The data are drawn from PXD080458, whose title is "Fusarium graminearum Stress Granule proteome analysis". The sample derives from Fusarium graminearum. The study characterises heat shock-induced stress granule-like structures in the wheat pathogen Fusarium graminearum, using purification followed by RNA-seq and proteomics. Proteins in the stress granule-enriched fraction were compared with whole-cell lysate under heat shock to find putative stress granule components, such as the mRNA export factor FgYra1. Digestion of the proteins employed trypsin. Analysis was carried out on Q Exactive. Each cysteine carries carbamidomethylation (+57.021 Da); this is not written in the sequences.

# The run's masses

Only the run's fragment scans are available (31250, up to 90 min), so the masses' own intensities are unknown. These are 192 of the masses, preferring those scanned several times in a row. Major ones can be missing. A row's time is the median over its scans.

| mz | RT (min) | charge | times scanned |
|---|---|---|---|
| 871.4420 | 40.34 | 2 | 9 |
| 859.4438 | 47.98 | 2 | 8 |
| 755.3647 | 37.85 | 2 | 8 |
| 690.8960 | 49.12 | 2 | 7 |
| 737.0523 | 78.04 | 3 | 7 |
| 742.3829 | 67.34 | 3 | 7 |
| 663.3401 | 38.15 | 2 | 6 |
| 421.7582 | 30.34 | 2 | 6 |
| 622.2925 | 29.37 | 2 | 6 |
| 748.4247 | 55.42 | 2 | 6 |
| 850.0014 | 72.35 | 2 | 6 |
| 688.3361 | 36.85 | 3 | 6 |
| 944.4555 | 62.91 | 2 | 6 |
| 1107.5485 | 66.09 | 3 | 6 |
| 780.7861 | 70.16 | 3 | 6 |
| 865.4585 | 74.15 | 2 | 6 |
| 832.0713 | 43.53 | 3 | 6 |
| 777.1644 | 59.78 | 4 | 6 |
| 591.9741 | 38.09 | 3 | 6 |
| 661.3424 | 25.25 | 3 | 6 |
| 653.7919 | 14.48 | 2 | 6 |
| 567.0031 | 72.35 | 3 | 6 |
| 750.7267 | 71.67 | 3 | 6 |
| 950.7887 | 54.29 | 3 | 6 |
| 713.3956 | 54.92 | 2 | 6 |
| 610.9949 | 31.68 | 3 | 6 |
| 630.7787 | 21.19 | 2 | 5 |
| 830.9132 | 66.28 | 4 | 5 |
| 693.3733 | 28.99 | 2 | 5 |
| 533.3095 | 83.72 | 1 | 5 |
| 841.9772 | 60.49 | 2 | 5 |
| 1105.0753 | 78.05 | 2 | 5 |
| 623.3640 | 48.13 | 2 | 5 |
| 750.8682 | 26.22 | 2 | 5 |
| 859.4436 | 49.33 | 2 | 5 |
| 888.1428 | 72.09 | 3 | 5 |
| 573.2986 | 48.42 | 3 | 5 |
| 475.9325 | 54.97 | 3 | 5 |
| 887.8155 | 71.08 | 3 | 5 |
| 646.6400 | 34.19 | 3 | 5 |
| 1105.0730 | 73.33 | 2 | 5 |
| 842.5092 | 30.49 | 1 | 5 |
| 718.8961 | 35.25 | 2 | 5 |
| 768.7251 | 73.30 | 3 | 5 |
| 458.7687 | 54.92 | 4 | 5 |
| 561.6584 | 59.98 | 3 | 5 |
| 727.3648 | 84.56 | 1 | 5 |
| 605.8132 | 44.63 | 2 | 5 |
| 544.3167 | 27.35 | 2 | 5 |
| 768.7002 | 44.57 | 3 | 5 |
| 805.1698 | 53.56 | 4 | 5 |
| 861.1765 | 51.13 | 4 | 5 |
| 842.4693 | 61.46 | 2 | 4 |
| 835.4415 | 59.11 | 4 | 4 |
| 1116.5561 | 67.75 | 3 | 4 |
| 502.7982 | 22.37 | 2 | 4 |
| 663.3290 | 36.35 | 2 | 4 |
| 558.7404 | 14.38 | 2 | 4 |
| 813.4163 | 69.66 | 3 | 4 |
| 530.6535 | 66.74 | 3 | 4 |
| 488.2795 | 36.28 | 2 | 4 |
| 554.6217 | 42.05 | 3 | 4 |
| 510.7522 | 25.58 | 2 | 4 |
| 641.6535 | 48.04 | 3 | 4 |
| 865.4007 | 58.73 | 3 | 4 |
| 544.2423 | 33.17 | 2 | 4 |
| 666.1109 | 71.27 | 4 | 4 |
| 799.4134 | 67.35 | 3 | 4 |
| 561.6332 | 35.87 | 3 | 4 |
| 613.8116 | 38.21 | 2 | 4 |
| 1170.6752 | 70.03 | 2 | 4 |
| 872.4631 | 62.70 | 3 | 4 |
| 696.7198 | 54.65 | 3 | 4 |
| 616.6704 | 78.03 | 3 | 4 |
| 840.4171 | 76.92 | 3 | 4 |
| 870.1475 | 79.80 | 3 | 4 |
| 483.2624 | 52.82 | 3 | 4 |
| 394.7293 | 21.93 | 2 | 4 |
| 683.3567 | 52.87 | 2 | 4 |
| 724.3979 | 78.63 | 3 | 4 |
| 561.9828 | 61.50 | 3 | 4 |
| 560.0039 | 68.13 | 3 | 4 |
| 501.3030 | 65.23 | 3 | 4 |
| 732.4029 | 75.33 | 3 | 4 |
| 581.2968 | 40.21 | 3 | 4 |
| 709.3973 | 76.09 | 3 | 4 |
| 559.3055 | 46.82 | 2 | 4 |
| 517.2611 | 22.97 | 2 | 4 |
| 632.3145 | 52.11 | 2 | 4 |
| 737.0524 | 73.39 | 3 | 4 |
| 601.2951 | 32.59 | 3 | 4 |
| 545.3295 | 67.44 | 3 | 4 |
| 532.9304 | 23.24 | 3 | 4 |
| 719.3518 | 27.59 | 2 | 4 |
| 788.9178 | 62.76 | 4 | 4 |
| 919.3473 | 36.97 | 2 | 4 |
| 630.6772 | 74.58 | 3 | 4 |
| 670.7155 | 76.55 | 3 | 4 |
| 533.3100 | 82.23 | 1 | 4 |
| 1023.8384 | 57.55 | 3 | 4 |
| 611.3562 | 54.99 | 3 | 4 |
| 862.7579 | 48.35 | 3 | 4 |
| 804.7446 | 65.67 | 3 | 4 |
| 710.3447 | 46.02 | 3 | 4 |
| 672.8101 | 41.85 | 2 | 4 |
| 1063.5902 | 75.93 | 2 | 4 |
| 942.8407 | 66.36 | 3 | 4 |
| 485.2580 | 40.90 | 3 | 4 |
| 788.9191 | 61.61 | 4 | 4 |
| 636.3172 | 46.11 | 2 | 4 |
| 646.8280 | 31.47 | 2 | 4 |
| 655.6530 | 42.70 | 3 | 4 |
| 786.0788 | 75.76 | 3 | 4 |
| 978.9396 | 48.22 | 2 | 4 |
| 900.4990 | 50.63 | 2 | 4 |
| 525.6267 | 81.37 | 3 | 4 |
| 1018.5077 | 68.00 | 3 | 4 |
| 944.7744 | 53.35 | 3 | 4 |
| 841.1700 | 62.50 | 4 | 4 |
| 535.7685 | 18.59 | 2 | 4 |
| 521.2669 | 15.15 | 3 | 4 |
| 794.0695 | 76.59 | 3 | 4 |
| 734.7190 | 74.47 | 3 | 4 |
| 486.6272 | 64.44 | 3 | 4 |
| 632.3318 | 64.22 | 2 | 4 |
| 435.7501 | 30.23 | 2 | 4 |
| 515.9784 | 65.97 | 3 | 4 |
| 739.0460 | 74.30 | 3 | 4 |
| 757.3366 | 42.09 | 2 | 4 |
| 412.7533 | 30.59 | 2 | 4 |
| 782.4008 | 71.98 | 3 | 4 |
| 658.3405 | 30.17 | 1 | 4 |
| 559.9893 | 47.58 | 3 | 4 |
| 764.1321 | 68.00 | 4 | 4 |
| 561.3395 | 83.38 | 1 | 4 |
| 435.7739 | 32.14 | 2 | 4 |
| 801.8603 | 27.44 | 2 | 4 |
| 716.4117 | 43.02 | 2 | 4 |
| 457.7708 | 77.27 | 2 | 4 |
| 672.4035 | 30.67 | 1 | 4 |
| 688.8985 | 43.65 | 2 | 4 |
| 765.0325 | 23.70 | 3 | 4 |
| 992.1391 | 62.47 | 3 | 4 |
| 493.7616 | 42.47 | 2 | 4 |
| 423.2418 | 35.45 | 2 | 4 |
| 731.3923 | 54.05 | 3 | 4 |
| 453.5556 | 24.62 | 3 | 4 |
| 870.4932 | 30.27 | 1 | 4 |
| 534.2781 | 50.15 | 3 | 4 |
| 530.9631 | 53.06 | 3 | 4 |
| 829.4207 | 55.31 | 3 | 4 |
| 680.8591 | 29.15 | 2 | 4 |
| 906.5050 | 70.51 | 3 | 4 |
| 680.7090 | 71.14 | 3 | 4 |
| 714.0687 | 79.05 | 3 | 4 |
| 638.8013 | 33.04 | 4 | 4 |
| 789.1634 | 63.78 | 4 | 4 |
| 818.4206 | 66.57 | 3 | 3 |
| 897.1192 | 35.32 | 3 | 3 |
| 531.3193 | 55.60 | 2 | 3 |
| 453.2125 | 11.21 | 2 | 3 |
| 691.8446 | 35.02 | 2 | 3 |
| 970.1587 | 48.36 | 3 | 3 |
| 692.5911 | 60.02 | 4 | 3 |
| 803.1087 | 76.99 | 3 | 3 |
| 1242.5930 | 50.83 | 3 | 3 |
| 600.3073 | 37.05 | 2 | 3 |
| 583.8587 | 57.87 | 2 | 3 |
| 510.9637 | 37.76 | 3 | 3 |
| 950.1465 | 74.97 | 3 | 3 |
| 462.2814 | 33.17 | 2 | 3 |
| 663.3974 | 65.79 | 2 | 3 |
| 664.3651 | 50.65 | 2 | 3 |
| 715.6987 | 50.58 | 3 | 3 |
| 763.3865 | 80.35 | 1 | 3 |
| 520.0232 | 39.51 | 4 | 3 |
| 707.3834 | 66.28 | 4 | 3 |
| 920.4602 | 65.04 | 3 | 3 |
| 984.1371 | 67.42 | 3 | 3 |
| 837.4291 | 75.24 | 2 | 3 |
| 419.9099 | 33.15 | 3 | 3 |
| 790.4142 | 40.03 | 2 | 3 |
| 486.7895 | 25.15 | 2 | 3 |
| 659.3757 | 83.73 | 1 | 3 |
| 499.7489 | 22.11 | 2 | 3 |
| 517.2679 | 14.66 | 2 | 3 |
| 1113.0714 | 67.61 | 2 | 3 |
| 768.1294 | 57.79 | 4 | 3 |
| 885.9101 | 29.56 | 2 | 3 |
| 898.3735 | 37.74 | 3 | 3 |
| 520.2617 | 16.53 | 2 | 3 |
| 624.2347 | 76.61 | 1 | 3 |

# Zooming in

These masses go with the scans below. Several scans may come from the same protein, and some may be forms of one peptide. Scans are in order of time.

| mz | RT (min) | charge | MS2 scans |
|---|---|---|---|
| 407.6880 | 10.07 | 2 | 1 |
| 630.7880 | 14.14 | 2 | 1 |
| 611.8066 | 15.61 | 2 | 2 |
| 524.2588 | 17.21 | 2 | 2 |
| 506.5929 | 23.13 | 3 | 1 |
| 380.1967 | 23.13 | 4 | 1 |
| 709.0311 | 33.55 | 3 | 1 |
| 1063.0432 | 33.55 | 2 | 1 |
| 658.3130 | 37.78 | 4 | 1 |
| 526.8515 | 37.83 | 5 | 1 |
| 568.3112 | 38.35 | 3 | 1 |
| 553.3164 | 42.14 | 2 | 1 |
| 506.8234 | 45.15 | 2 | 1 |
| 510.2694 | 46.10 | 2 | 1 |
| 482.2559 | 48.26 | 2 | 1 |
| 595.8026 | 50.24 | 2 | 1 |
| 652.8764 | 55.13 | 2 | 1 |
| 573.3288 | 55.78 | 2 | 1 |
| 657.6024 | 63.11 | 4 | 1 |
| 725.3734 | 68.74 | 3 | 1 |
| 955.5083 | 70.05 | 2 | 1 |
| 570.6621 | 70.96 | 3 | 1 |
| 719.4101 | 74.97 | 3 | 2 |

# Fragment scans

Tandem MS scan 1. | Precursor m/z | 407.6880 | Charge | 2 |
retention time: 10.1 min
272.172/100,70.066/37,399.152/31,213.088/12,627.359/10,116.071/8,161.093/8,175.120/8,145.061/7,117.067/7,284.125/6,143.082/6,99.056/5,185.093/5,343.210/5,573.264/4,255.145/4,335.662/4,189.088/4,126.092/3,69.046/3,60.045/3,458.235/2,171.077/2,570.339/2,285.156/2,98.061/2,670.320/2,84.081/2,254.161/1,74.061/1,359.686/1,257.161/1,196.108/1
Fragment annotation:
m/z 175.120: y1
m/z 272.172: y2
m/z 458.235: y4
m/z 573.264: y5
m/z 670.320: y6
m/z 335.662: y6 2+
m/z 145.061: b2
m/z 254.161: y2-H2O
m/z 255.145: y2-NH3
m/z 117.067: a2
m/z 185.093: int SP
m/z 213.088: int PD
m/z 284.125: int PDA
m/z 399.152: int PDAD
m/z 60.045: imm. S
m/z 70.066: imm. P
Suggested sequence: GSPDADPR (prob. 0.99)

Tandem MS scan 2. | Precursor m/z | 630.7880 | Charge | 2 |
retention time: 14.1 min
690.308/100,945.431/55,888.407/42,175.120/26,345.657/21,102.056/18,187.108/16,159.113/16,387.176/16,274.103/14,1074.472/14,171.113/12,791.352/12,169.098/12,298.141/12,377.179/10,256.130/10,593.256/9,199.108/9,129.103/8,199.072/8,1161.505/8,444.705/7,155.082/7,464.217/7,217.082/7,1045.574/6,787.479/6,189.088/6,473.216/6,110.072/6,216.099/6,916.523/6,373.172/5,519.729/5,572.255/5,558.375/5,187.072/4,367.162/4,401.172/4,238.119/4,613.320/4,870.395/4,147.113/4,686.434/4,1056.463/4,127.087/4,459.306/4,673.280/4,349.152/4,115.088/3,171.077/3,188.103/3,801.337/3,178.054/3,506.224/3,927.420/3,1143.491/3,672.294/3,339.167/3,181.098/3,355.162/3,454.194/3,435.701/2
Fragment annotation:
m/z 175.120: y1
m/z 377.179: y3
m/z 506.224: y4
m/z 593.256: y5
m/z 690.308: y6
m/z 345.657: y6 2+
m/z 791.352: y7
m/z 888.407: y8
m/z 444.705: y8 2+
m/z 945.431: y9
m/z 473.216: y9 2+
m/z 1074.472: y10
m/z 1161.505: y11
m/z 187.108: b2
m/z 373.172: b4
m/z 672.294: y6-H2O
m/z 673.280: y6-NH3
m/z 387.176: y7-H2O 2+
m/z 870.395: y8-H2O
m/z 435.701: y8-H2O 2+
m/z 927.420: y9-H2O
m/z 464.217: y9-H2O 2+
m/z 1056.463: y10-H2O
m/z 1143.491: y11-H2O
m/z 572.255: y11-H2O 2+
m/z 169.098: b2-H2O
m/z 298.141: b3-H2O
m/z 355.162: b4-H2O
m/z 159.113: a2
m/z 127.087: int GP-CO
m/z 155.082: int GP
m/z 171.113: int PT-CO
m/z 181.098: int PT-H2O
m/z 187.072: int EG
m/z 189.088: int SE-CO
m/z 199.072: int SE-H2O
m/z 199.108: int PT
m/z 217.082: int SE
m/z 238.119: int GPT-H2O
m/z 256.130: int GPT
m/z 274.103: int SEG
m/z 102.056: imm. E
Suggested sequence: VSEGPTPSESDR (prob. 0.99)

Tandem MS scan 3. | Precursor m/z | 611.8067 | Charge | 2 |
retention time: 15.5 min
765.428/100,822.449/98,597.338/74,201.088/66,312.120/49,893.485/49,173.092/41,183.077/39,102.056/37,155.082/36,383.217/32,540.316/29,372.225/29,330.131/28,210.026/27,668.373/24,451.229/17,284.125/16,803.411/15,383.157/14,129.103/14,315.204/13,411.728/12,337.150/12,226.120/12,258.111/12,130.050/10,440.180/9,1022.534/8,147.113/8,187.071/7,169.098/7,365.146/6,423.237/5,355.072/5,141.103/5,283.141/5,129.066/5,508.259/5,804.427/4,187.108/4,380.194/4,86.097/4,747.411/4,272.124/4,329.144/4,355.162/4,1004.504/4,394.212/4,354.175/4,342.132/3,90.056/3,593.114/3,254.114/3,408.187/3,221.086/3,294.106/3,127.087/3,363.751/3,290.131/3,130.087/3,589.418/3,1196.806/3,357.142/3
Fragment annotation:
m/z 147.113: y1
m/z 315.204: y3
m/z 372.225: y4
m/z 540.316: y6
m/z 597.338: y7
m/z 668.373: y8
m/z 765.428: y9
m/z 383.217: y9 2+
m/z 822.449: y10
m/z 411.728: y10 2+
m/z 893.485: y11
m/z 1022.534: y12
m/z 201.088: b2
m/z 330.131: b3
m/z 129.103: y1-H2O
m/z 130.087: y1-NH3
m/z 183.077: b2-H2O
m/z 312.120: b3-H2O
m/z 383.157: b4-H2O
m/z 440.180: b5-H2O
m/z 102.056: a1
m/z 173.092: a2
m/z 127.087: int GP-CO
m/z 129.066: int AG
m/z 141.103: int PA-CO
m/z 155.082: int GP
m/z 169.098: int PA
m/z 226.120: int AGP
m/z 254.114: int AEA-H2O
m/z 258.111: int EAG
m/z 272.124: int AEA
m/z 283.141: int GPAG
m/z 329.144: int AEAG
m/z 355.162: int EAGP
m/z 394.212: int PAGPA
m/z 451.229: int PAGPAG
Suggested sequence: EAEAGPAGPAGPAK (prob. 0.99)

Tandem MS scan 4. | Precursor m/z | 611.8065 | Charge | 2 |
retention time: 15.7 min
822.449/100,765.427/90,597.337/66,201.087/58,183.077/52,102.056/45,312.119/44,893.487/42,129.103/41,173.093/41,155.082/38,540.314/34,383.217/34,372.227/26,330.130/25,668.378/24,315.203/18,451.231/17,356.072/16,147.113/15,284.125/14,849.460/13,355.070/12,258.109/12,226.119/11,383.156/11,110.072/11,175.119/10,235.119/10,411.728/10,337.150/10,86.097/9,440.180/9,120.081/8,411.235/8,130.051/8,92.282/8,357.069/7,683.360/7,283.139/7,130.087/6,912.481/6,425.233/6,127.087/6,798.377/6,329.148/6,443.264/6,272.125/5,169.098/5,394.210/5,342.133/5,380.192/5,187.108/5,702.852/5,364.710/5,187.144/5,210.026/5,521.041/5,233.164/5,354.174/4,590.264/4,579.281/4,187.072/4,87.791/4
The same precursor as scan 3 and at about the same time. Recurring here: scan 3's y6, y7, y8, y9, y9 2+, y10, y10 2+ and y11.
Fragment annotation:
m/z 147.113: y1
m/z 315.203: y3
m/z 372.227: y4
m/z 443.264: y5
m/z 540.314: y6
m/z 597.337: y7
m/z 668.378: y8
m/z 765.427: y9
m/z 383.217: y9 2+
m/z 822.449: y10
m/z 411.728: y10 2+
m/z 893.487: y11
m/z 201.087: b2
m/z 330.130: b3
m/z 129.103: y1-H2O
m/z 130.087: y1-NH3
m/z 183.077: b2-H2O
m/z 312.119: b3-H2O
m/z 383.156: b4-H2O
m/z 440.180: b5-H2O
m/z 102.056: a1
m/z 173.093: a2
m/z 127.087: int GP-CO
m/z 155.082: int GP
m/z 169.098: int PA
m/z 226.119: int AGP
m/z 258.109: int EAG
m/z 272.125: int AEA
m/z 283.139: int GPAG
m/z 329.148: int AEAG
m/z 394.210: int PAGPA
m/z 451.231: int PAGPAG
Suggested sequence: EAEAGPAGPAGPAK (prob. 0.99)

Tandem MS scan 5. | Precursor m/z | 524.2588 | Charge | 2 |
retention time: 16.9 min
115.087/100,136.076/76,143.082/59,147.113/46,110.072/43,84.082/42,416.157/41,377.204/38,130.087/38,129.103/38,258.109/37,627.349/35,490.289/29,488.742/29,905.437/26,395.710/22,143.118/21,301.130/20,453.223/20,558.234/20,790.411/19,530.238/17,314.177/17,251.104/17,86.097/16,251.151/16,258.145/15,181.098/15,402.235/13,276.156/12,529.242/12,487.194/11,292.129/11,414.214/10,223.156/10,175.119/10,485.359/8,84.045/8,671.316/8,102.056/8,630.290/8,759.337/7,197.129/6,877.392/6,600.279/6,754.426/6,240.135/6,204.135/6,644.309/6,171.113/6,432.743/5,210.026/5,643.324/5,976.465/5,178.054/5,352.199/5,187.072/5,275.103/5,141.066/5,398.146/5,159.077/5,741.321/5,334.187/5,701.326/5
Fragment annotation:
m/z 147.113: y1
m/z 276.156: y2
m/z 377.204: y3
m/z 490.289: y4
m/z 627.349: y5
m/z 314.177: y5 2+
m/z 790.411: y6
m/z 395.710: y6 2+
m/z 905.437: y7
m/z 453.223: y7 2+
m/z 488.742: y8 2+
m/z 143.082: b2
m/z 258.109: b3
m/z 558.234: b5
m/z 671.316: b6
m/z 129.103: y1-H2O
m/z 130.087: y1-NH3
m/z 258.145: y2-H2O
m/z 115.087: a2
m/z 530.238: a5
m/z 643.324: a6
m/z 159.077: int AD-CO
m/z 187.072: int AD
m/z 223.156: int HI-CO
m/z 251.151: int HI
m/z 301.130: int YH
m/z 334.187: int HIT-H2O
m/z 352.199: int HIT
m/z 414.214: int YHI
m/z 416.157: int DYH
m/z 487.194: int ADYH
m/z 529.242: int DYHI
m/z 84.045: imm. E-H2O
m/z 84.082: imm. K-NH3
m/z 86.097: imm. L/I
m/z 102.056: imm. E
m/z 110.072: imm. H
m/z 136.076: imm. Y
Suggested sequence: AADYHITEK (prob. 0.99)

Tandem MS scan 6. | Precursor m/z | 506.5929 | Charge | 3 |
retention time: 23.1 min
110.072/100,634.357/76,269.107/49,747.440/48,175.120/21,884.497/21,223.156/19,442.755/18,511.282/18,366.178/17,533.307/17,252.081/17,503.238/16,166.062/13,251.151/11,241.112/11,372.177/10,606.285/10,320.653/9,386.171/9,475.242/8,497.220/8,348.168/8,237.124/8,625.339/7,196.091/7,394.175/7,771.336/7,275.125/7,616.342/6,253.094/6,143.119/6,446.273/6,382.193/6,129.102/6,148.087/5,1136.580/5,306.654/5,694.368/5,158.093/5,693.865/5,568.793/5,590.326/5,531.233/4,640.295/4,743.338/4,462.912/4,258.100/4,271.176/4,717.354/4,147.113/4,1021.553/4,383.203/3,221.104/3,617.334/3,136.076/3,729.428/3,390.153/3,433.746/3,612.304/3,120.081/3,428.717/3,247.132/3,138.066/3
Fragment annotation:
m/z 175.120: y1
m/z 446.273: y4
m/z 533.307: y5
m/z 634.357: y6
m/z 747.440: y7
m/z 884.497: y8
m/z 442.755: y8 2+
m/z 1021.553: y9
m/z 511.282: y9 2+
m/z 1136.580: y10
m/z 568.793: y10 2+
m/z 625.339: y11 2+
m/z 693.865: y12 2+
m/z 462.912: y12 3+
m/z 269.107: b2
m/z 382.193: b3
m/z 497.220: b4
m/z 771.336: b6
m/z 386.171: b6 2+
m/z 158.093: y1-NH3
m/z 271.176: y2-NH3
m/z 616.342: y6-H2O
m/z 617.334: y6-NH3
m/z 729.428: y7-H2O
m/z 433.746: y8-H2O 2+
m/z 241.112: a2
m/z 743.338: a6
m/z 223.156: int HI-CO
m/z 247.132: int HH-CO
m/z 251.151: int HI
m/z 253.094: int DH
m/z 275.125: int HH
m/z 366.178: int HID
m/z 390.153: int DHH
m/z 503.238: int HIDH
m/z 110.072: imm. H
m/z 694.368: y12 2+ isotope
Suggested sequence: MHIDHHITSSALR (prob. 0.99)

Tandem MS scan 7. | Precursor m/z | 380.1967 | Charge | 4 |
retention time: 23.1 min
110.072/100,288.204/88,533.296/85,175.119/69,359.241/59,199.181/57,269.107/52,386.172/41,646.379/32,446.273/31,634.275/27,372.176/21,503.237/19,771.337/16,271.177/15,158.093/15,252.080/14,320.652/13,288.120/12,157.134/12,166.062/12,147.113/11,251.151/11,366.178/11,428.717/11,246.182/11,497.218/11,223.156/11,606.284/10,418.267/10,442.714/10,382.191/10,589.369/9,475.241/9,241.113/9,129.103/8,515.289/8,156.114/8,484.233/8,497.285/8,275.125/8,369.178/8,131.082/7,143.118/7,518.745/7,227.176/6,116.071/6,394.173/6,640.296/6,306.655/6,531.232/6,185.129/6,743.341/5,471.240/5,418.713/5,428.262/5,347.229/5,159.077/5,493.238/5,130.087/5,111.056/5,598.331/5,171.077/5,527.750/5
The same neutral mass as scan 6, in a different charge state and at about the same time. Shared peaks include that scan's b2, b3, b4, b6, b6 2+, y1 and y4.
Fragment annotation:
m/z 175.119: y1
m/z 288.204: y2
m/z 359.241: y3
m/z 446.273: y4
m/z 269.107: b2
m/z 382.191: b3
m/z 497.218: b4
m/z 634.275: b5
m/z 771.337: b6
m/z 386.172: b6 2+
m/z 442.714: b7 2+
m/z 493.238: b8 2+
m/z 158.093: y1-NH3
m/z 271.177: y2-NH3
m/z 428.262: y4-H2O
m/z 484.233: b8-H2O 2+
m/z 527.750: b9-H2O 2+
m/z 241.113: a2
m/z 606.284: a5
m/z 743.341: a6
m/z 131.082: int SA-CO
m/z 157.134: int AL-CO
m/z 159.077: int SA
m/z 185.129: int AL
m/z 223.156: int HI-CO
m/z 251.151: int HI
m/z 275.125: int HH
m/z 366.178: int HID
m/z 503.237: int HIDH
m/z 110.072: imm. H
Suggested sequence: MHIDHHITSSALR (prob. 0.99)
Another precursor seems to contribute: LIDATVK (2+, m/z 380.23): y1 147.113, b2 227.176, y2 246.182, y3 347.229, y4 418.267, y5 533.296, y6 646.379

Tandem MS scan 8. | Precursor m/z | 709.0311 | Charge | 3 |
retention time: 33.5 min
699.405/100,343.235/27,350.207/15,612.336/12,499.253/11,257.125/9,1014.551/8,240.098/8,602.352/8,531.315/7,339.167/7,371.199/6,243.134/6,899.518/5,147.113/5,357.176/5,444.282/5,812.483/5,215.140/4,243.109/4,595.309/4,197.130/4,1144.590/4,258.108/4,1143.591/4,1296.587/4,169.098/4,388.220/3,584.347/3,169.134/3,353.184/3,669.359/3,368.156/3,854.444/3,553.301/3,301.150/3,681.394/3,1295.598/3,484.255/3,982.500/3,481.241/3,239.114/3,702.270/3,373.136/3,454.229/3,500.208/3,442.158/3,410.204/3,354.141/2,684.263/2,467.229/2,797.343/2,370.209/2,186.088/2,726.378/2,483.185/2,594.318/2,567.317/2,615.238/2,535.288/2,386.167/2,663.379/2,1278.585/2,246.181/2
Fragment annotation:
m/z 147.113: y1
m/z 246.181: y2
m/z 343.235: y3
m/z 444.282: y4
m/z 531.315: y5
m/z 602.352: y6
m/z 699.405: y7
m/z 350.207: y7 2+
m/z 812.483: y8
m/z 899.518: y9
m/z 1014.551: y10
m/z 1143.591: y11
m/z 243.134: b2
m/z 499.253: b4
m/z 612.336: b5
m/z 669.359: b6
m/z 726.378: b7
m/z 854.444: b8
m/z 982.500: b9
m/z 584.347: y6-H2O
m/z 681.394: y7-H2O
m/z 353.184: b3-H2O
m/z 481.241: b4-H2O
m/z 595.309: b5-NH3
m/z 1295.598: b12-H2O
m/z 215.140: a2
m/z 169.098: int PA
m/z 169.134: int PV-CO
m/z 186.088: int GQ
m/z 197.130: int PV
m/z 240.098: int EQ-H2O
m/z 243.109: int GGQ
m/z 257.125: int QQ
m/z 258.108: int EQ
m/z 357.176: int PAST
m/z 368.156: int EQQ-H2O
m/z 370.209: int QQL
m/z 373.136: int QED
m/z 386.167: int EQQ
m/z 454.229: int PASTP
m/z 553.301: int PASTPV
m/z 1144.590: y11 isotope
Suggested sequence: LEQQLGGQQEDSIPASTPVK (prob. 0.99)

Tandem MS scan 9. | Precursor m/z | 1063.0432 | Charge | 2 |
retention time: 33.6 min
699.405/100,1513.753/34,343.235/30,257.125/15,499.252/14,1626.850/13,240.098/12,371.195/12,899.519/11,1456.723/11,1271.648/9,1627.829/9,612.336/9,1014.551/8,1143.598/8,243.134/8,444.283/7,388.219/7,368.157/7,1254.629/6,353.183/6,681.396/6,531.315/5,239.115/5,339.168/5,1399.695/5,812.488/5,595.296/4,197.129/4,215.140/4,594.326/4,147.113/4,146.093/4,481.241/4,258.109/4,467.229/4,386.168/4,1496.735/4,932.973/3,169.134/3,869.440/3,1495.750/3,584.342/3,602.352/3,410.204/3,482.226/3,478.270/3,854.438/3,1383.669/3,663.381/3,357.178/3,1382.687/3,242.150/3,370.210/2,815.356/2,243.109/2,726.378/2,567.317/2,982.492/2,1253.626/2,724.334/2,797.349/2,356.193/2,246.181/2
The same neutral mass as scan 8, in a different charge state and at about the same time. The peaks in common include that scan's y4, y5, y6, y7, y8, y9, y10 and y11.
Fragment annotation:
m/z 147.113: y1
m/z 246.181: y2
m/z 343.235: y3
m/z 444.283: y4
m/z 531.315: y5
m/z 602.352: y6
m/z 699.405: y7
m/z 812.488: y8
m/z 899.519: y9
m/z 1014.551: y10
m/z 1143.598: y11
m/z 1271.648: y12
m/z 1456.723: y14
m/z 1513.753: y15
m/z 1626.850: y16
m/z 243.134: b2
m/z 371.195: b3
m/z 499.252: b4
m/z 612.336: b5
m/z 726.378: b7
m/z 854.438: b8
m/z 982.492: b9
m/z 584.342: y6-H2O
m/z 681.396: y7-H2O
m/z 1254.629: y12-NH3
m/z 1382.687: y13-NH3
m/z 1495.750: y15-H2O
m/z 1496.735: y15-NH3
m/z 869.440: y17-NH3 2+
m/z 932.973: y18-H2O 2+
m/z 353.183: b3-H2O
m/z 481.241: b4-H2O
m/z 482.226: b4-NH3
m/z 594.326: b5-H2O
m/z 215.140: a2
m/z 169.134: int PV-CO
m/z 197.129: int PV
m/z 240.098: int EQ-H2O
m/z 242.150: int QL
m/z 243.109: int GGQ
m/z 257.125: int QQ
m/z 258.109: int EQ
m/z 356.193: int QLGG
m/z 357.178: int PAST
m/z 368.157: int EQQ-H2O
m/z 370.210: int QQL
m/z 386.168: int EQQ
Suggested sequence: LEQQLGGQQEDSIPASTPVK (prob. 0.99)

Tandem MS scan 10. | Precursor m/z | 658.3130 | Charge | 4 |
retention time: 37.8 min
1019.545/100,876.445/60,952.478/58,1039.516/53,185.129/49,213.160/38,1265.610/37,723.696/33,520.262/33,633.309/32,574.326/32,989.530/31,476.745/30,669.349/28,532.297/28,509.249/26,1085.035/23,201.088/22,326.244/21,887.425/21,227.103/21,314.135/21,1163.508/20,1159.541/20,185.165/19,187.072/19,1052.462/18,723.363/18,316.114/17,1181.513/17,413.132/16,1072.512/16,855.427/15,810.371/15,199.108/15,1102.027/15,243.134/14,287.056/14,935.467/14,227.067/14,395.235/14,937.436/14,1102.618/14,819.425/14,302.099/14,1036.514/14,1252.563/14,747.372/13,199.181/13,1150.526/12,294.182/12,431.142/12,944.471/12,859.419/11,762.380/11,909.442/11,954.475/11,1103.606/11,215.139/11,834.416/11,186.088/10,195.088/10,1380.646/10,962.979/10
Fragment annotation:
m/z 294.182: y2
m/z 395.235: y3
m/z 669.349: y5
m/z 855.427: y6
m/z 952.478: y7
m/z 476.745: y7 2+
m/z 1039.516: y8
m/z 520.262: y8 2+
m/z 1265.610: y10
m/z 633.309: y10 2+
m/z 887.425: y15 2+
m/z 185.129: b2
m/z 302.099: int EDG
m/z 314.135: int PES
m/z 316.114: int AED
m/z 431.142: int EDGE
Suggested sequence: LAEDGEEIGHSLNPESPWHHTFK (prob. 0.90)
Another precursor seems to contribute: IVIIGGGDTATVAK (2+, m/z 657.89): b2 213.160, b3 326.244, y9 819.425, y10 876.445, y11 989.530, y12 1102.618

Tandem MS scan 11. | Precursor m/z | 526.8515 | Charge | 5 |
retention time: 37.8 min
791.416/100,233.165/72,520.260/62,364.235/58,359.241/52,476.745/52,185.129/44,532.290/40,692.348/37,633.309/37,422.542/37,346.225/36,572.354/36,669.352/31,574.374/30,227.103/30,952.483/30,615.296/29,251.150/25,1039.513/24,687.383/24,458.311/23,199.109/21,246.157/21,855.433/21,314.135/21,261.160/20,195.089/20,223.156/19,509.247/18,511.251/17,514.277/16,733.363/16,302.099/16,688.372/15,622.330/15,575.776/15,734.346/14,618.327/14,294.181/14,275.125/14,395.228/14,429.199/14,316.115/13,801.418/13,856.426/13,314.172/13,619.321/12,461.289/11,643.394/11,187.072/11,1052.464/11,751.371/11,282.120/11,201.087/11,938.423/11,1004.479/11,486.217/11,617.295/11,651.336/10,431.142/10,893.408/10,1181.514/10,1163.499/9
Same neutral mass as scan 10, in a different charge state and at about the same time. Recurring here: that scan's y3, y5, y6, y7, y7 2+, y8, y8 2+ and y10 2+.
Fragment annotation:
m/z 294.181: y2
m/z 395.228: y3
m/z 532.290: y4
m/z 669.352: y5
m/z 855.433: y6
m/z 952.483: y7
m/z 476.745: y7 2+
m/z 1039.513: y8
m/z 520.260: y8 2+
m/z 633.309: y10 2+
m/z 422.542: y10 3+
m/z 185.129: b2
m/z 314.172: b3
m/z 429.199: b4
m/z 486.217: b5
m/z 514.277: y4-H2O
m/z 651.336: y5-H2O
m/z 511.251: y8-H2O 2+
m/z 575.776: y9-H2O 2+
m/z 617.295: b12-H2O 2+
m/z 282.120: int GHS
m/z 302.099: int EDG
m/z 314.135: int PES
m/z 316.115: int AED
m/z 431.142: int EDGE
Suggested sequence: LAEDGEEIGHSLNPESPWHHTFK (prob. 0.99)
Another precursor seems to contribute: HILPLSNNDNVIAR (3+, m/z 525.96): y2 246.157, b2 251.150, y3 359.241, b3 364.235, y4 458.311, b4 461.289, y5 572.354, b5 574.374, y6 687.383, y7 801.418

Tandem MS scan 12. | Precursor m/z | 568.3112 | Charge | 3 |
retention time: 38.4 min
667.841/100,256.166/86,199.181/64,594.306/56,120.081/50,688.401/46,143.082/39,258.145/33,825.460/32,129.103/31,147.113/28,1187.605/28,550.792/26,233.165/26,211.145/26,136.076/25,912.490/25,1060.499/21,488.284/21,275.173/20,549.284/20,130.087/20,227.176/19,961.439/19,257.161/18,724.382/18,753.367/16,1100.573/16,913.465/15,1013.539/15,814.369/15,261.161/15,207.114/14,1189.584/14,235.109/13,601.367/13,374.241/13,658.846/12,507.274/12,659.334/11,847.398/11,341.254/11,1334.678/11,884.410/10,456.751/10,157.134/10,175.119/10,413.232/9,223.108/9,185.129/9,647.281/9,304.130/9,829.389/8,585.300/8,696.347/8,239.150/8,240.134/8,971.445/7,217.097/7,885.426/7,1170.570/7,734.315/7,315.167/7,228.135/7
Fragment annotation:
m/z 147.113: y1
m/z 275.173: y2
m/z 374.241: y3
m/z 488.284: y4
m/z 601.367: y5
m/z 688.401: y6
m/z 825.460: y7
m/z 413.232: y7 2+
m/z 912.490: y8
m/z 456.751: y8 2+
m/z 1013.539: y9
m/z 507.274: y9 2+
m/z 1100.573: y10
m/z 550.792: y10 2+
m/z 1187.605: y11
m/z 594.306: y11 2+
m/z 1334.678: y12
m/z 667.841: y12 2+
m/z 724.382: y13 2+
m/z 143.082: b2
m/z 256.166: b3
m/z 129.103: y1-H2O
m/z 130.087: y1-NH3
m/z 257.161: y2-H2O
m/z 258.145: y2-NH3
m/z 1170.570: y11-NH3
m/z 585.300: y11-H2O 2+
m/z 659.334: y12-NH3 2+
m/z 157.134: int AL-CO
m/z 185.129: int AL
m/z 199.181: int LI-CO
m/z 207.114: int FS-CO
m/z 217.097: int FS-H2O
m/z 227.176: int LI
m/z 228.135: int IN
m/z 233.165: int IF-CO
m/z 235.109: int FS
m/z 261.161: int IF
m/z 315.167: int SIN
m/z 120.081: imm. F
Suggested sequence: AALIFSSTSHSINVQK (prob. 0.99)

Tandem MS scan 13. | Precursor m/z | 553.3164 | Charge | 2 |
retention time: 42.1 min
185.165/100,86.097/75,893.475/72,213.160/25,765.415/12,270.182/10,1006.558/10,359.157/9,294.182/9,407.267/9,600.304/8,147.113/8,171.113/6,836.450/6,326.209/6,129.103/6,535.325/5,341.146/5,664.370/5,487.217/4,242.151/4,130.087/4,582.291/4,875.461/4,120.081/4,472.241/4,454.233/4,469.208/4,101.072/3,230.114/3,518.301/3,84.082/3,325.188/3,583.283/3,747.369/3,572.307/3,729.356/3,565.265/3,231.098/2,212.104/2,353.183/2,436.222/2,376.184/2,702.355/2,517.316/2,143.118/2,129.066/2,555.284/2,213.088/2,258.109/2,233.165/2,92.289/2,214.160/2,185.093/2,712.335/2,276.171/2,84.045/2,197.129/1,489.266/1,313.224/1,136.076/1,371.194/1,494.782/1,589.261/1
Fragment annotation:
m/z 147.113: y1
m/z 294.182: y2
m/z 407.267: y3
m/z 535.325: y4
m/z 664.370: y5
m/z 765.415: y6
m/z 836.450: y7
m/z 893.475: y8
m/z 1006.558: y9
m/z 213.160: b2
m/z 270.182: b3
m/z 129.103: y1-H2O
m/z 130.087: y1-NH3
m/z 276.171: y2-H2O
m/z 517.316: y4-H2O
m/z 518.301: y4-NH3
m/z 875.461: y8-H2O
m/z 494.782: y9-H2O 2+
m/z 185.165: a2
m/z 129.066: int GA
m/z 143.118: int LG-CO
m/z 171.113: int LG
m/z 212.104: int GAT-H2O
m/z 213.088: int TE-H2O
m/z 230.114: int GAT
m/z 231.098: int TE
m/z 242.151: int QL
m/z 258.109: int EQ
m/z 341.146: int TEQ-H2O
m/z 353.183: int EQL-H2O
m/z 359.157: int TEQ
m/z 371.194: int EQL
m/z 472.241: int TEQL
m/z 84.045: imm. E-H2O
m/z 84.082: imm. K-NH3
m/z 86.097: imm. L/I
m/z 101.072: imm. Q
m/z 120.081: imm. F
Suggested sequence: VLGATEQLFK (prob. 0.99)

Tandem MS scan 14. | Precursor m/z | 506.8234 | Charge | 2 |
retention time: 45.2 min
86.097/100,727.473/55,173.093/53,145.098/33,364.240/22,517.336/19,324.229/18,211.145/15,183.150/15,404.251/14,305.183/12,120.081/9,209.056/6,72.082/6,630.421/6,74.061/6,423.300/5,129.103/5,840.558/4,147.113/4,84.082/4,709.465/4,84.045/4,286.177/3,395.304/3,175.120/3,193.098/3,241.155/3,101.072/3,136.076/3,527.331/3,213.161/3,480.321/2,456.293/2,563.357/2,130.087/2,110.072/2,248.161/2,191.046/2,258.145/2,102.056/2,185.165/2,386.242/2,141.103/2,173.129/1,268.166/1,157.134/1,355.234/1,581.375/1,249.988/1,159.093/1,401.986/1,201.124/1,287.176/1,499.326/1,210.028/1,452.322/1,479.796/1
Fragment annotation:
m/z 147.113: y1
m/z 248.161: y2
m/z 305.183: y3
m/z 404.251: y4
m/z 517.336: y5
m/z 630.421: y6
m/z 727.473: y7
m/z 364.240: y7 2+
m/z 840.558: y8
m/z 173.093: b2
m/z 286.177: b3
m/z 129.103: y1-H2O
m/z 130.087: y1-NH3
m/z 287.176: y3-H2O
m/z 386.242: y4-H2O
m/z 499.326: y5-H2O
m/z 709.465: y7-H2O
m/z 355.234: y7-H2O 2+
m/z 268.166: b3-H2O
m/z 74.061: a1
m/z 145.098: a2
m/z 183.150: int IP-CO
m/z 185.165: int LV-CO
m/z 211.145: int IP
m/z 213.161: int LV
m/z 258.145: int VGT
m/z 324.229: int IPI
m/z 423.300: int PILV
m/z 480.321: int PILVG
m/z 72.082: imm. V
m/z 84.082: imm. K-NH3
m/z 86.097: imm. L/I
Suggested sequence: TAIPILVGTK (prob. 0.99)

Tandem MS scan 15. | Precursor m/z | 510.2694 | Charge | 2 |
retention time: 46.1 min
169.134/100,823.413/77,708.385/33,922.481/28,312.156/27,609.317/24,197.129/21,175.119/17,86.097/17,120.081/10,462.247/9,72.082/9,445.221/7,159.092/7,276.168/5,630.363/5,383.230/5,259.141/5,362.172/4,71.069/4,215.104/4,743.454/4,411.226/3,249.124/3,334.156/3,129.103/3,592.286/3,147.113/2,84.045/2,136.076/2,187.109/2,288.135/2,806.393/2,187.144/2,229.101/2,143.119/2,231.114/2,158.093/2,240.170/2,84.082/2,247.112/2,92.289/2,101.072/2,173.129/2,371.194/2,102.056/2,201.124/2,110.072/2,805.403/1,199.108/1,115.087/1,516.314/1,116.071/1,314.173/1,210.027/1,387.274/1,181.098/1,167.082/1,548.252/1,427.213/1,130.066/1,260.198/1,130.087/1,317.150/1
Fragment annotation:
m/z 175.119: y1
m/z 276.168: y2
m/z 462.247: y3
m/z 609.317: y4
m/z 708.385: y5
m/z 823.413: y6
m/z 922.481: y7
m/z 197.129: b2
m/z 312.156: b3
m/z 411.226: b4
m/z 158.093: y1-NH3
m/z 259.141: y2-NH3
m/z 445.221: y3-NH3
m/z 592.286: y4-NH3
m/z 805.403: y6-H2O
m/z 806.393: y6-NH3
m/z 169.134: a2
m/z 383.230: a4
m/z 187.109: int VD-CO
m/z 215.104: int VD
m/z 288.135: int WT
m/z 314.173: int VDV
m/z 334.156: int FW
m/z 362.172: int DVF
m/z 548.252: int DVFW
m/z 72.082: imm. V
m/z 120.081: imm. F
m/z 159.092: imm. W
Suggested sequence: PVDVFWTR (prob. 0.99)

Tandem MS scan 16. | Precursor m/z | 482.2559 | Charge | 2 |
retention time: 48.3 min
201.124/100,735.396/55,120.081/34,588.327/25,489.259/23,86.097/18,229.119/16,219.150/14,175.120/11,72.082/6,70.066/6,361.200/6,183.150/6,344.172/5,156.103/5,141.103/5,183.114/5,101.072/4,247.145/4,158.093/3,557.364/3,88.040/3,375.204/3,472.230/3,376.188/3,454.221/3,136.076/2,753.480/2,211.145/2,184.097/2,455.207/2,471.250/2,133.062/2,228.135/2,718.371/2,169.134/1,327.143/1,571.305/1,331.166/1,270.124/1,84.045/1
Fragment annotation:
m/z 175.120: y1
m/z 361.200: y2
m/z 489.259: y3
m/z 588.327: y4
m/z 735.396: y5
m/z 229.119: b2
m/z 376.188: b3
m/z 158.093: y1-NH3
m/z 344.172: y2-NH3
m/z 471.250: y3-H2O
m/z 472.230: y3-NH3
m/z 571.305: y4-NH3
m/z 718.371: y5-NH3
m/z 88.040: a1
m/z 201.124: a2
m/z 219.150: int FV-CO
m/z 228.135: int VQ
m/z 247.145: int FV
m/z 375.204: int FVQ
m/z 72.082: imm. V
m/z 84.045: imm. Q-NH3
m/z 86.097: imm. L/I
m/z 101.072: imm. Q
m/z 120.081: imm. F
Suggested sequence: DIFVQWR (prob. 0.99)

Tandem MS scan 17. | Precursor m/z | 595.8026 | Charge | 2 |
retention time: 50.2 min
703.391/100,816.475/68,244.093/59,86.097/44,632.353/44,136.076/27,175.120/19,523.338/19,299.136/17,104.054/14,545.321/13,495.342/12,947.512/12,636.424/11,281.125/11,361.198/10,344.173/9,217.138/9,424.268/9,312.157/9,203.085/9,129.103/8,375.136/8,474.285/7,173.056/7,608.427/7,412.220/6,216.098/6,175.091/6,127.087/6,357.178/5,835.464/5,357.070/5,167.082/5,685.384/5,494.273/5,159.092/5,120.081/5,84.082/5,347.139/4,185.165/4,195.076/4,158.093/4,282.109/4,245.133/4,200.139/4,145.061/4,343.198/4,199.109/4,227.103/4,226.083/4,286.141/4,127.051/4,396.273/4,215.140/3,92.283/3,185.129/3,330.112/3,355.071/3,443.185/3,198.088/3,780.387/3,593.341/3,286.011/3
Fragment annotation:
m/z 175.120: y1
m/z 361.198: y2
m/z 474.285: y3
m/z 545.321: y4
m/z 632.353: y5
m/z 703.391: y6
m/z 816.475: y7
m/z 947.512: y8
m/z 173.056: b2
m/z 244.093: b3
m/z 375.136: b4
m/z 158.093: y1-NH3
m/z 344.173: y2-NH3
m/z 685.384: y6-H2O
m/z 226.083: b3-H2O
m/z 145.061: a2
m/z 216.098: a3
m/z 347.139: a4
m/z 175.091: int AM-CO
m/z 185.129: int LA
m/z 203.085: int AM
m/z 217.138: int ML-CO
m/z 245.133: int ML
m/z 343.198: int LASA
m/z 86.097: imm. L/I
m/z 104.054: imm. M
m/z 159.092: imm. W
Suggested sequence: GDAMLASAIWR (prob. 0.99)

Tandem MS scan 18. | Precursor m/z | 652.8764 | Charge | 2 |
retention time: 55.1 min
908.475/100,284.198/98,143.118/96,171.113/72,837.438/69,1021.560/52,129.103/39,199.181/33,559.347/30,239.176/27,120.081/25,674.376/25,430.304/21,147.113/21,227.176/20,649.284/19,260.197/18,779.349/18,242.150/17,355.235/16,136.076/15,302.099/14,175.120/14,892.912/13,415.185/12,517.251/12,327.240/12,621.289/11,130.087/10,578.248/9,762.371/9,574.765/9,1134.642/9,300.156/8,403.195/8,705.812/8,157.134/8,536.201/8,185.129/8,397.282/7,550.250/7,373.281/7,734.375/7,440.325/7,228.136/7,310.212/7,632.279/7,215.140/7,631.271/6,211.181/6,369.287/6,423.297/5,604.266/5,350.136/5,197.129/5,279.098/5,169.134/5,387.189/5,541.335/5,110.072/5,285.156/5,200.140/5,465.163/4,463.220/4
Fragment annotation:
m/z 147.113: y1
m/z 260.197: y2
m/z 373.281: y3
m/z 430.304: y4
m/z 559.347: y5
m/z 674.376: y6
m/z 837.438: y7
m/z 908.475: y8
m/z 1021.560: y9
m/z 1134.642: y10
m/z 171.113: b2
m/z 284.198: b3
m/z 397.282: b4
m/z 129.103: y1-H2O
m/z 130.087: y1-NH3
m/z 541.335: y5-H2O
m/z 143.118: a2
m/z 369.287: a4
m/z 157.134: int LA-CO
m/z 185.129: int LA
m/z 199.181: int LL-CO
m/z 227.176: int LL
m/z 279.098: int YD
m/z 300.156: int EGL
m/z 302.099: int DEG
m/z 350.136: int AYD
m/z 415.185: int DEGL
m/z 463.220: int LAYD
m/z 465.163: int YDEG
m/z 136.076: imm. Y
Suggested sequence: GLLLAYDEGLIK (prob. 0.99)

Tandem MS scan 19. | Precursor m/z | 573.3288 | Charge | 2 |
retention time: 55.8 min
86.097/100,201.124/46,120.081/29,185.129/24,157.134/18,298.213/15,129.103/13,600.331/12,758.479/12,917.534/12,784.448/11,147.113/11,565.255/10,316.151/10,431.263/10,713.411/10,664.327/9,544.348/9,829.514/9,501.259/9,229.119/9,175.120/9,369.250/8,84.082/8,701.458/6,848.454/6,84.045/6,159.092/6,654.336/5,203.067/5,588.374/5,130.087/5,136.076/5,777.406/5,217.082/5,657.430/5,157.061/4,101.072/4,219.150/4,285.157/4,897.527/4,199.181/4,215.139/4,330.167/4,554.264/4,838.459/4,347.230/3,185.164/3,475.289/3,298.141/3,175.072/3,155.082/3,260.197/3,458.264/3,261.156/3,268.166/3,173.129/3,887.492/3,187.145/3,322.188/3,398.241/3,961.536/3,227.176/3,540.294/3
Fragment annotation:
m/z 175.120: y1
m/z 565.255: y4
m/z 664.327: y5
m/z 777.406: y6
m/z 848.454: y7
m/z 961.536: y8
m/z 185.129: b2
m/z 298.213: b3
m/z 369.250: b4
m/z 501.259: y4-CH4SO
m/z 600.331: y5-CH4SO
m/z 713.411: y6-CH4SO
m/z 784.448: y7-CH4SO
m/z 157.134: a2
m/z 86.097: imm. L/I
m/z 159.092: imm. W
Suggested sequence: ALLAIVGWM[Oxidation]R (prob. 0.85)

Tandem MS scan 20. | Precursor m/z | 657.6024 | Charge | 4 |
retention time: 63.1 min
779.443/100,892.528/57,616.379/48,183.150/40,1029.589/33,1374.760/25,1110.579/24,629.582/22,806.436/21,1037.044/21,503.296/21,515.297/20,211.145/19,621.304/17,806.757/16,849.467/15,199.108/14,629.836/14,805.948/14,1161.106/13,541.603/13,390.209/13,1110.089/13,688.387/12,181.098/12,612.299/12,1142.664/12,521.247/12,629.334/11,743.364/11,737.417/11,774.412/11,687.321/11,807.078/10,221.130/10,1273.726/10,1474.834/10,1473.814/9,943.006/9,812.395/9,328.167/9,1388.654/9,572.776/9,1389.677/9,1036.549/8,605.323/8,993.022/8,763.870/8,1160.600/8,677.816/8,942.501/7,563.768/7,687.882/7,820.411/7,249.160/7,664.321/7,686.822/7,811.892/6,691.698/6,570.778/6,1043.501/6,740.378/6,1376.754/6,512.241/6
Fragment annotation:
m/z 390.209: y3
m/z 503.296: y4
m/z 616.379: y5
m/z 779.443: y6
m/z 892.528: y7
m/z 1029.589: y8
m/z 515.297: y8 2+
m/z 1142.664: y9
m/z 1273.726: y10
m/z 1374.760: y11
m/z 687.882: y11 2+
m/z 1473.814: y12
m/z 737.417: y12 2+
m/z 805.948: y13 2+
m/z 849.467: y14 2+
m/z 942.501: y15 2+
m/z 993.022: y16 2+
m/z 1036.549: y17 2+
m/z 1110.089: y18 2+
m/z 740.378: y18 3+
m/z 1160.600: y19 2+
m/z 629.334: y21 4+
m/z 211.145: b2
m/z 743.364: b13 2+
m/z 1110.579: b19-H2O 2+
m/z 183.150: a2
m/z 181.098: int PT-H2O
m/z 199.108: int PT
m/z 629.582: y21 4+ isotope
m/z 629.836: y21 4+ 2nd isotope
m/z 943.006: y15 2+ isotope
m/z 1161.106: y19 2+ isotope
Suggested sequence: LPPTFSTWSHVTMLHLYLINTR (prob. 0.99)

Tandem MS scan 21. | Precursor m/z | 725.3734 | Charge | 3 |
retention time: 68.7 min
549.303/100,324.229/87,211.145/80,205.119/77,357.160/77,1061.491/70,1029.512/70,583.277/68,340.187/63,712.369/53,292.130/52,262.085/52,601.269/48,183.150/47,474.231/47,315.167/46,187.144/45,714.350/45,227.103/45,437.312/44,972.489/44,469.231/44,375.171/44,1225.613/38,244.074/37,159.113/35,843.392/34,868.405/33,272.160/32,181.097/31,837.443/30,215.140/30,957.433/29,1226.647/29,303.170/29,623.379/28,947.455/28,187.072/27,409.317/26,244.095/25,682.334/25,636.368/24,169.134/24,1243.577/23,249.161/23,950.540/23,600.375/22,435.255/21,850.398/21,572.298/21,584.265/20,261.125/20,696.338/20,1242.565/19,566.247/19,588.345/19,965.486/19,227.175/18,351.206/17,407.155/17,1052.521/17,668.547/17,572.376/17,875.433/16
Fragment annotation:
m/z 205.119: y2
m/z 262.085: b2
m/z 375.171: b3
m/z 601.269: b5
m/z 714.350: b6
m/z 843.392: b7
m/z 957.433: b8
m/z 1242.565: b11
m/z 315.167: y3-H2O
m/z 244.074: b2-H2O
m/z 357.160: b3-H2O
m/z 696.338: b6-H2O
m/z 324.229: int PLL
m/z 340.187: int IPE
m/z 437.312: int PLLL
m/z 469.231: int PEIE
m/z 583.277: int PEIEN
m/z 600.375: int PLLLY
m/z 1243.577: b11 isotope
Suggested sequence: CTIPEIENVGEPLLLYQSV (prob. 0.90)

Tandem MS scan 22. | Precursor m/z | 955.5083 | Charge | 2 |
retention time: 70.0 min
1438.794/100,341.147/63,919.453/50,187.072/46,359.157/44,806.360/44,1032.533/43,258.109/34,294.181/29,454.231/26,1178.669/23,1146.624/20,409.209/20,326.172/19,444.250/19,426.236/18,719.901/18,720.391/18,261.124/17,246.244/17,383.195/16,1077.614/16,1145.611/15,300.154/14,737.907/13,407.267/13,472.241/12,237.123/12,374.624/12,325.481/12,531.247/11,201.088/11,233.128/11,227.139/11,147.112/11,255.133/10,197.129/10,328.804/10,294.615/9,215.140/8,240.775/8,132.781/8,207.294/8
Fragment annotation:
m/z 147.112: y1
m/z 294.181: y2
m/z 407.267: y3
m/z 1077.614: y9
m/z 1178.669: y10
m/z 1438.794: y12
m/z 719.901: y12 2+
m/z 187.072: b2
m/z 258.109: b3
m/z 359.157: b4
m/z 472.241: b5
m/z 341.147: b4-H2O
m/z 454.231: b5-H2O
m/z 444.250: a5
m/z 197.129: int TL-H2O
m/z 201.088: int EA
m/z 215.140: int TL
m/z 233.128: int PY-CO
m/z 261.124: int PY
Suggested sequence: GEATLPYTSLEDIIIFK (prob. 0.99)

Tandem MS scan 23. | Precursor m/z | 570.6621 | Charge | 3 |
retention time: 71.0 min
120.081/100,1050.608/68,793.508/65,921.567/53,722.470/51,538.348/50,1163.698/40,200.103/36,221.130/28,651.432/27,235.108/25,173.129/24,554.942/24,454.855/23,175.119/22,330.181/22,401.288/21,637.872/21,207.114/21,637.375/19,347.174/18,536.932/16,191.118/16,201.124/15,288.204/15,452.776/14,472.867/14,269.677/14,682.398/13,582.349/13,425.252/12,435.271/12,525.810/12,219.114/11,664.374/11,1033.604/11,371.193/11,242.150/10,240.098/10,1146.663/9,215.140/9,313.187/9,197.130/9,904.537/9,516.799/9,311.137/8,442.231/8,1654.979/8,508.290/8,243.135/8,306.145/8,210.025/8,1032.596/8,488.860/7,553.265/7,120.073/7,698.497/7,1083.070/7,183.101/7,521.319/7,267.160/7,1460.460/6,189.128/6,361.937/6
Fragment annotation:
m/z 175.119: y1
m/z 288.204: y2
m/z 401.288: y3
m/z 538.348: y4
m/z 269.677: y4 2+
m/z 651.432: y5
m/z 722.470: y6
m/z 793.508: y7
m/z 921.567: y8
m/z 1050.608: y9
m/z 525.810: y9 2+
m/z 1163.698: y10
m/z 582.349: y10 2+
m/z 201.124: b2
m/z 521.319: y4-NH3
m/z 904.537: y8-NH3
m/z 452.776: y8-NH3 2+
m/z 1032.596: y9-H2O
m/z 516.799: y9-H2O 2+
m/z 1146.663: y10-NH3
m/z 637.375: y11-H2O 2+
m/z 637.872: y11-NH3 2+
m/z 330.181: b3-H2O
m/z 173.129: a2
m/z 191.118: int FA-CO
m/z 200.103: int AQ
m/z 207.114: int SF-CO
m/z 215.140: int LE-CO
m/z 219.114: int FA
m/z 235.108: int SF
m/z 242.150: int QL
m/z 243.135: int LE
m/z 306.145: int SFA
m/z 313.187: int AQL
m/z 347.174: int FAQ
m/z 371.193: int QLE
m/z 435.271: int ALHI
m/z 442.231: int AQLE
m/z 120.081: imm. F
Suggested sequence: LSFAQLEQAALHIIR (prob. 0.99)

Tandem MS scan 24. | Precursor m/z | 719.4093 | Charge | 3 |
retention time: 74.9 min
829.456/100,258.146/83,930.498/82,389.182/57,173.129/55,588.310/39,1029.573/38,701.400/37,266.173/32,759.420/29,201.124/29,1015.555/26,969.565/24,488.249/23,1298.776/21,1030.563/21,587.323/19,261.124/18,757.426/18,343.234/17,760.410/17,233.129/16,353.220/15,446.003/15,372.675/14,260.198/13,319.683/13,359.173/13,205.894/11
Fragment annotation:
m/z 588.310: y6
m/z 701.400: y7
m/z 829.456: y9
m/z 930.498: y10
m/z 1029.573: y11
m/z 201.124: b2
m/z 258.146: b3
m/z 353.220: b4-H2O
m/z 173.129: a2
m/z 233.129: int PY-CO
m/z 261.124: int PY
m/z 389.182: int PYQ
m/z 488.249: int PYQV
m/z 587.323: int PYQVV
Suggested sequence: SLGLPYQVVGIVTGALNNAAAK (prob. 0.90)

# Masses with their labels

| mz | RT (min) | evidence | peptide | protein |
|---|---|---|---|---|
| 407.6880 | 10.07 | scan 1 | GSPDADPR | beta-ketoacyl-[acyl-carrier-protein] synthase I (A0A4E9D784) |
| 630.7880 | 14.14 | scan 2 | VSEGPTPSESDR | Serine--tRNA ligase, cytoplasmic (A0A2H3GML9) |
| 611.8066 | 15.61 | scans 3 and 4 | EAEAGPAGPAGPAK | beta-ketoacyl-[acyl-carrier-protein] synthase I (A0A4E9D784) |
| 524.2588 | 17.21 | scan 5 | AADYHITEK | beta-ketoacyl-[acyl-carrier-protein] synthase I (A0A4E9D784) |
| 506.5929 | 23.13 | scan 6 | MHIDHHITSSALR | beta-ketoacyl-[acyl-carrier-protein] synthase I (A0A4E9D784) |
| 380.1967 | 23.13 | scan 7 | MHIDHHITSSALR | beta-ketoacyl-[acyl-carrier-protein] synthase I (A0A4E9D784) |
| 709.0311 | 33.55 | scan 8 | LEQQLGGQQEDSIPASTPVK | beta-ketoacyl-[acyl-carrier-protein] synthase I (A0A4E9D784) |
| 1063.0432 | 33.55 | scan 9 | LEQQLGGQQEDSIPASTPVK | beta-ketoacyl-[acyl-carrier-protein] synthase I (A0A4E9D784) |
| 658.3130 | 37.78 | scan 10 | LAEDGEEIGHSLNPESPWHHTFK | beta-ketoacyl-[acyl-carrier-protein] synthase I (A0A4E9D784) |
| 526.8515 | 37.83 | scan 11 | LAEDGEEIGHSLNPESPWHHTFK | beta-ketoacyl-[acyl-carrier-protein] synthase I (A0A4E9D784) |
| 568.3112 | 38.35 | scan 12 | AALIFSSTSHSINVQK | Septum-promoting GTP-binding protein 1 (A0A4E9DWL3) |
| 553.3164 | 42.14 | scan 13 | VLGATEQLFK | beta-ketoacyl-[acyl-carrier-protein] synthase I (A0A4E9D784) |
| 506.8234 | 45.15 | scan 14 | TAIPILVGTK | Septum-promoting GTP-binding protein 1 (A0A4E9DWL3) |
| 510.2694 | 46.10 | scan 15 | PVDVFWTR | beta-ketoacyl-[acyl-carrier-protein] synthase I (A0A4E9D784) |
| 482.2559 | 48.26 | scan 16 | DIFVQWR | beta-ketoacyl-[acyl-carrier-protein] synthase I (A0A4E9D784) |
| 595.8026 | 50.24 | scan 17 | GDAMLASAIWR | beta-ketoacyl-[acyl-carrier-protein] synthase I (A0A4E9D784) |
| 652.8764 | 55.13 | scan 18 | GLLLAYDEGLIK | beta-ketoacyl-[acyl-carrier-protein] synthase I (A0A4E9D784) |
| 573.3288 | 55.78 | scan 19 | ALLAIVGWM[Oxidation]R | beta-ketoacyl-[acyl-carrier-protein] synthase I (A0A4E9D784) |
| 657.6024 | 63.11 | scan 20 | LPPTFSTWSHVTMLHLYLINTR | beta-ketoacyl-[acyl-carrier-protein] synthase I (A0A4E9D784) |
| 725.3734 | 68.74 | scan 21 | CTIPEIENVGEPLLLYQSV | Septum-promoting GTP-binding protein 1 (A0A4E9DWL3) |
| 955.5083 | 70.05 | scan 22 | GEATLPYTSLEDIIIFK | Uncharacterized protein (A0A2H3FG34) |
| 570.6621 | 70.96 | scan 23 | LSFAQLEQAALHIIR | Uncharacterized protein (A0A2H3FG34) |
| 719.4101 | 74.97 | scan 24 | SLGLPYQVVGIVTGALNNAAAK | Serine--tRNA ligase, cytoplasmic (A0A2H3GML9) |

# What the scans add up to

- Scans 1, 3, 4, 5, 6, 7, 8, 9, 10, 11, 13, 15, 16, 17, 18, 19 and 20: 13 peptides of beta-ketoacyl-[acyl-carrier-protein] synthase I (FUG_LOCUS122142, A0A4E9D784, Gibberella zeae). These scans cover residues 525-534, 539-547, 556-600, 628-640, 646-675, 680-697 and 722-763 of its 767 residues.
- Scans 2 and 24: 2 peptides of Serine--tRNA ligase, cytoplasmic (FUG_LOCUS416590, A0A2H3GML9, Gibberella zeae). These scans cover residues 226-237 and 323-344 of its 471 residues.
- Scans 12, 14 and 21: 3 peptides of Septum-promoting GTP-binding protein 1 (FUG_LOCUS237162, A0A4E9DWL3, Gibberella zeae). These scans cover residues 208-217, 245-260 and 278-296 of its 296 residues.
- Scans 22 and 23: 2 peptides of Uncharacterized protein (FUG_LOCUS220952, A0A2H3FG34, Gibberella zeae). These scans cover residues 5-19 and 120-136 of its 326 residues.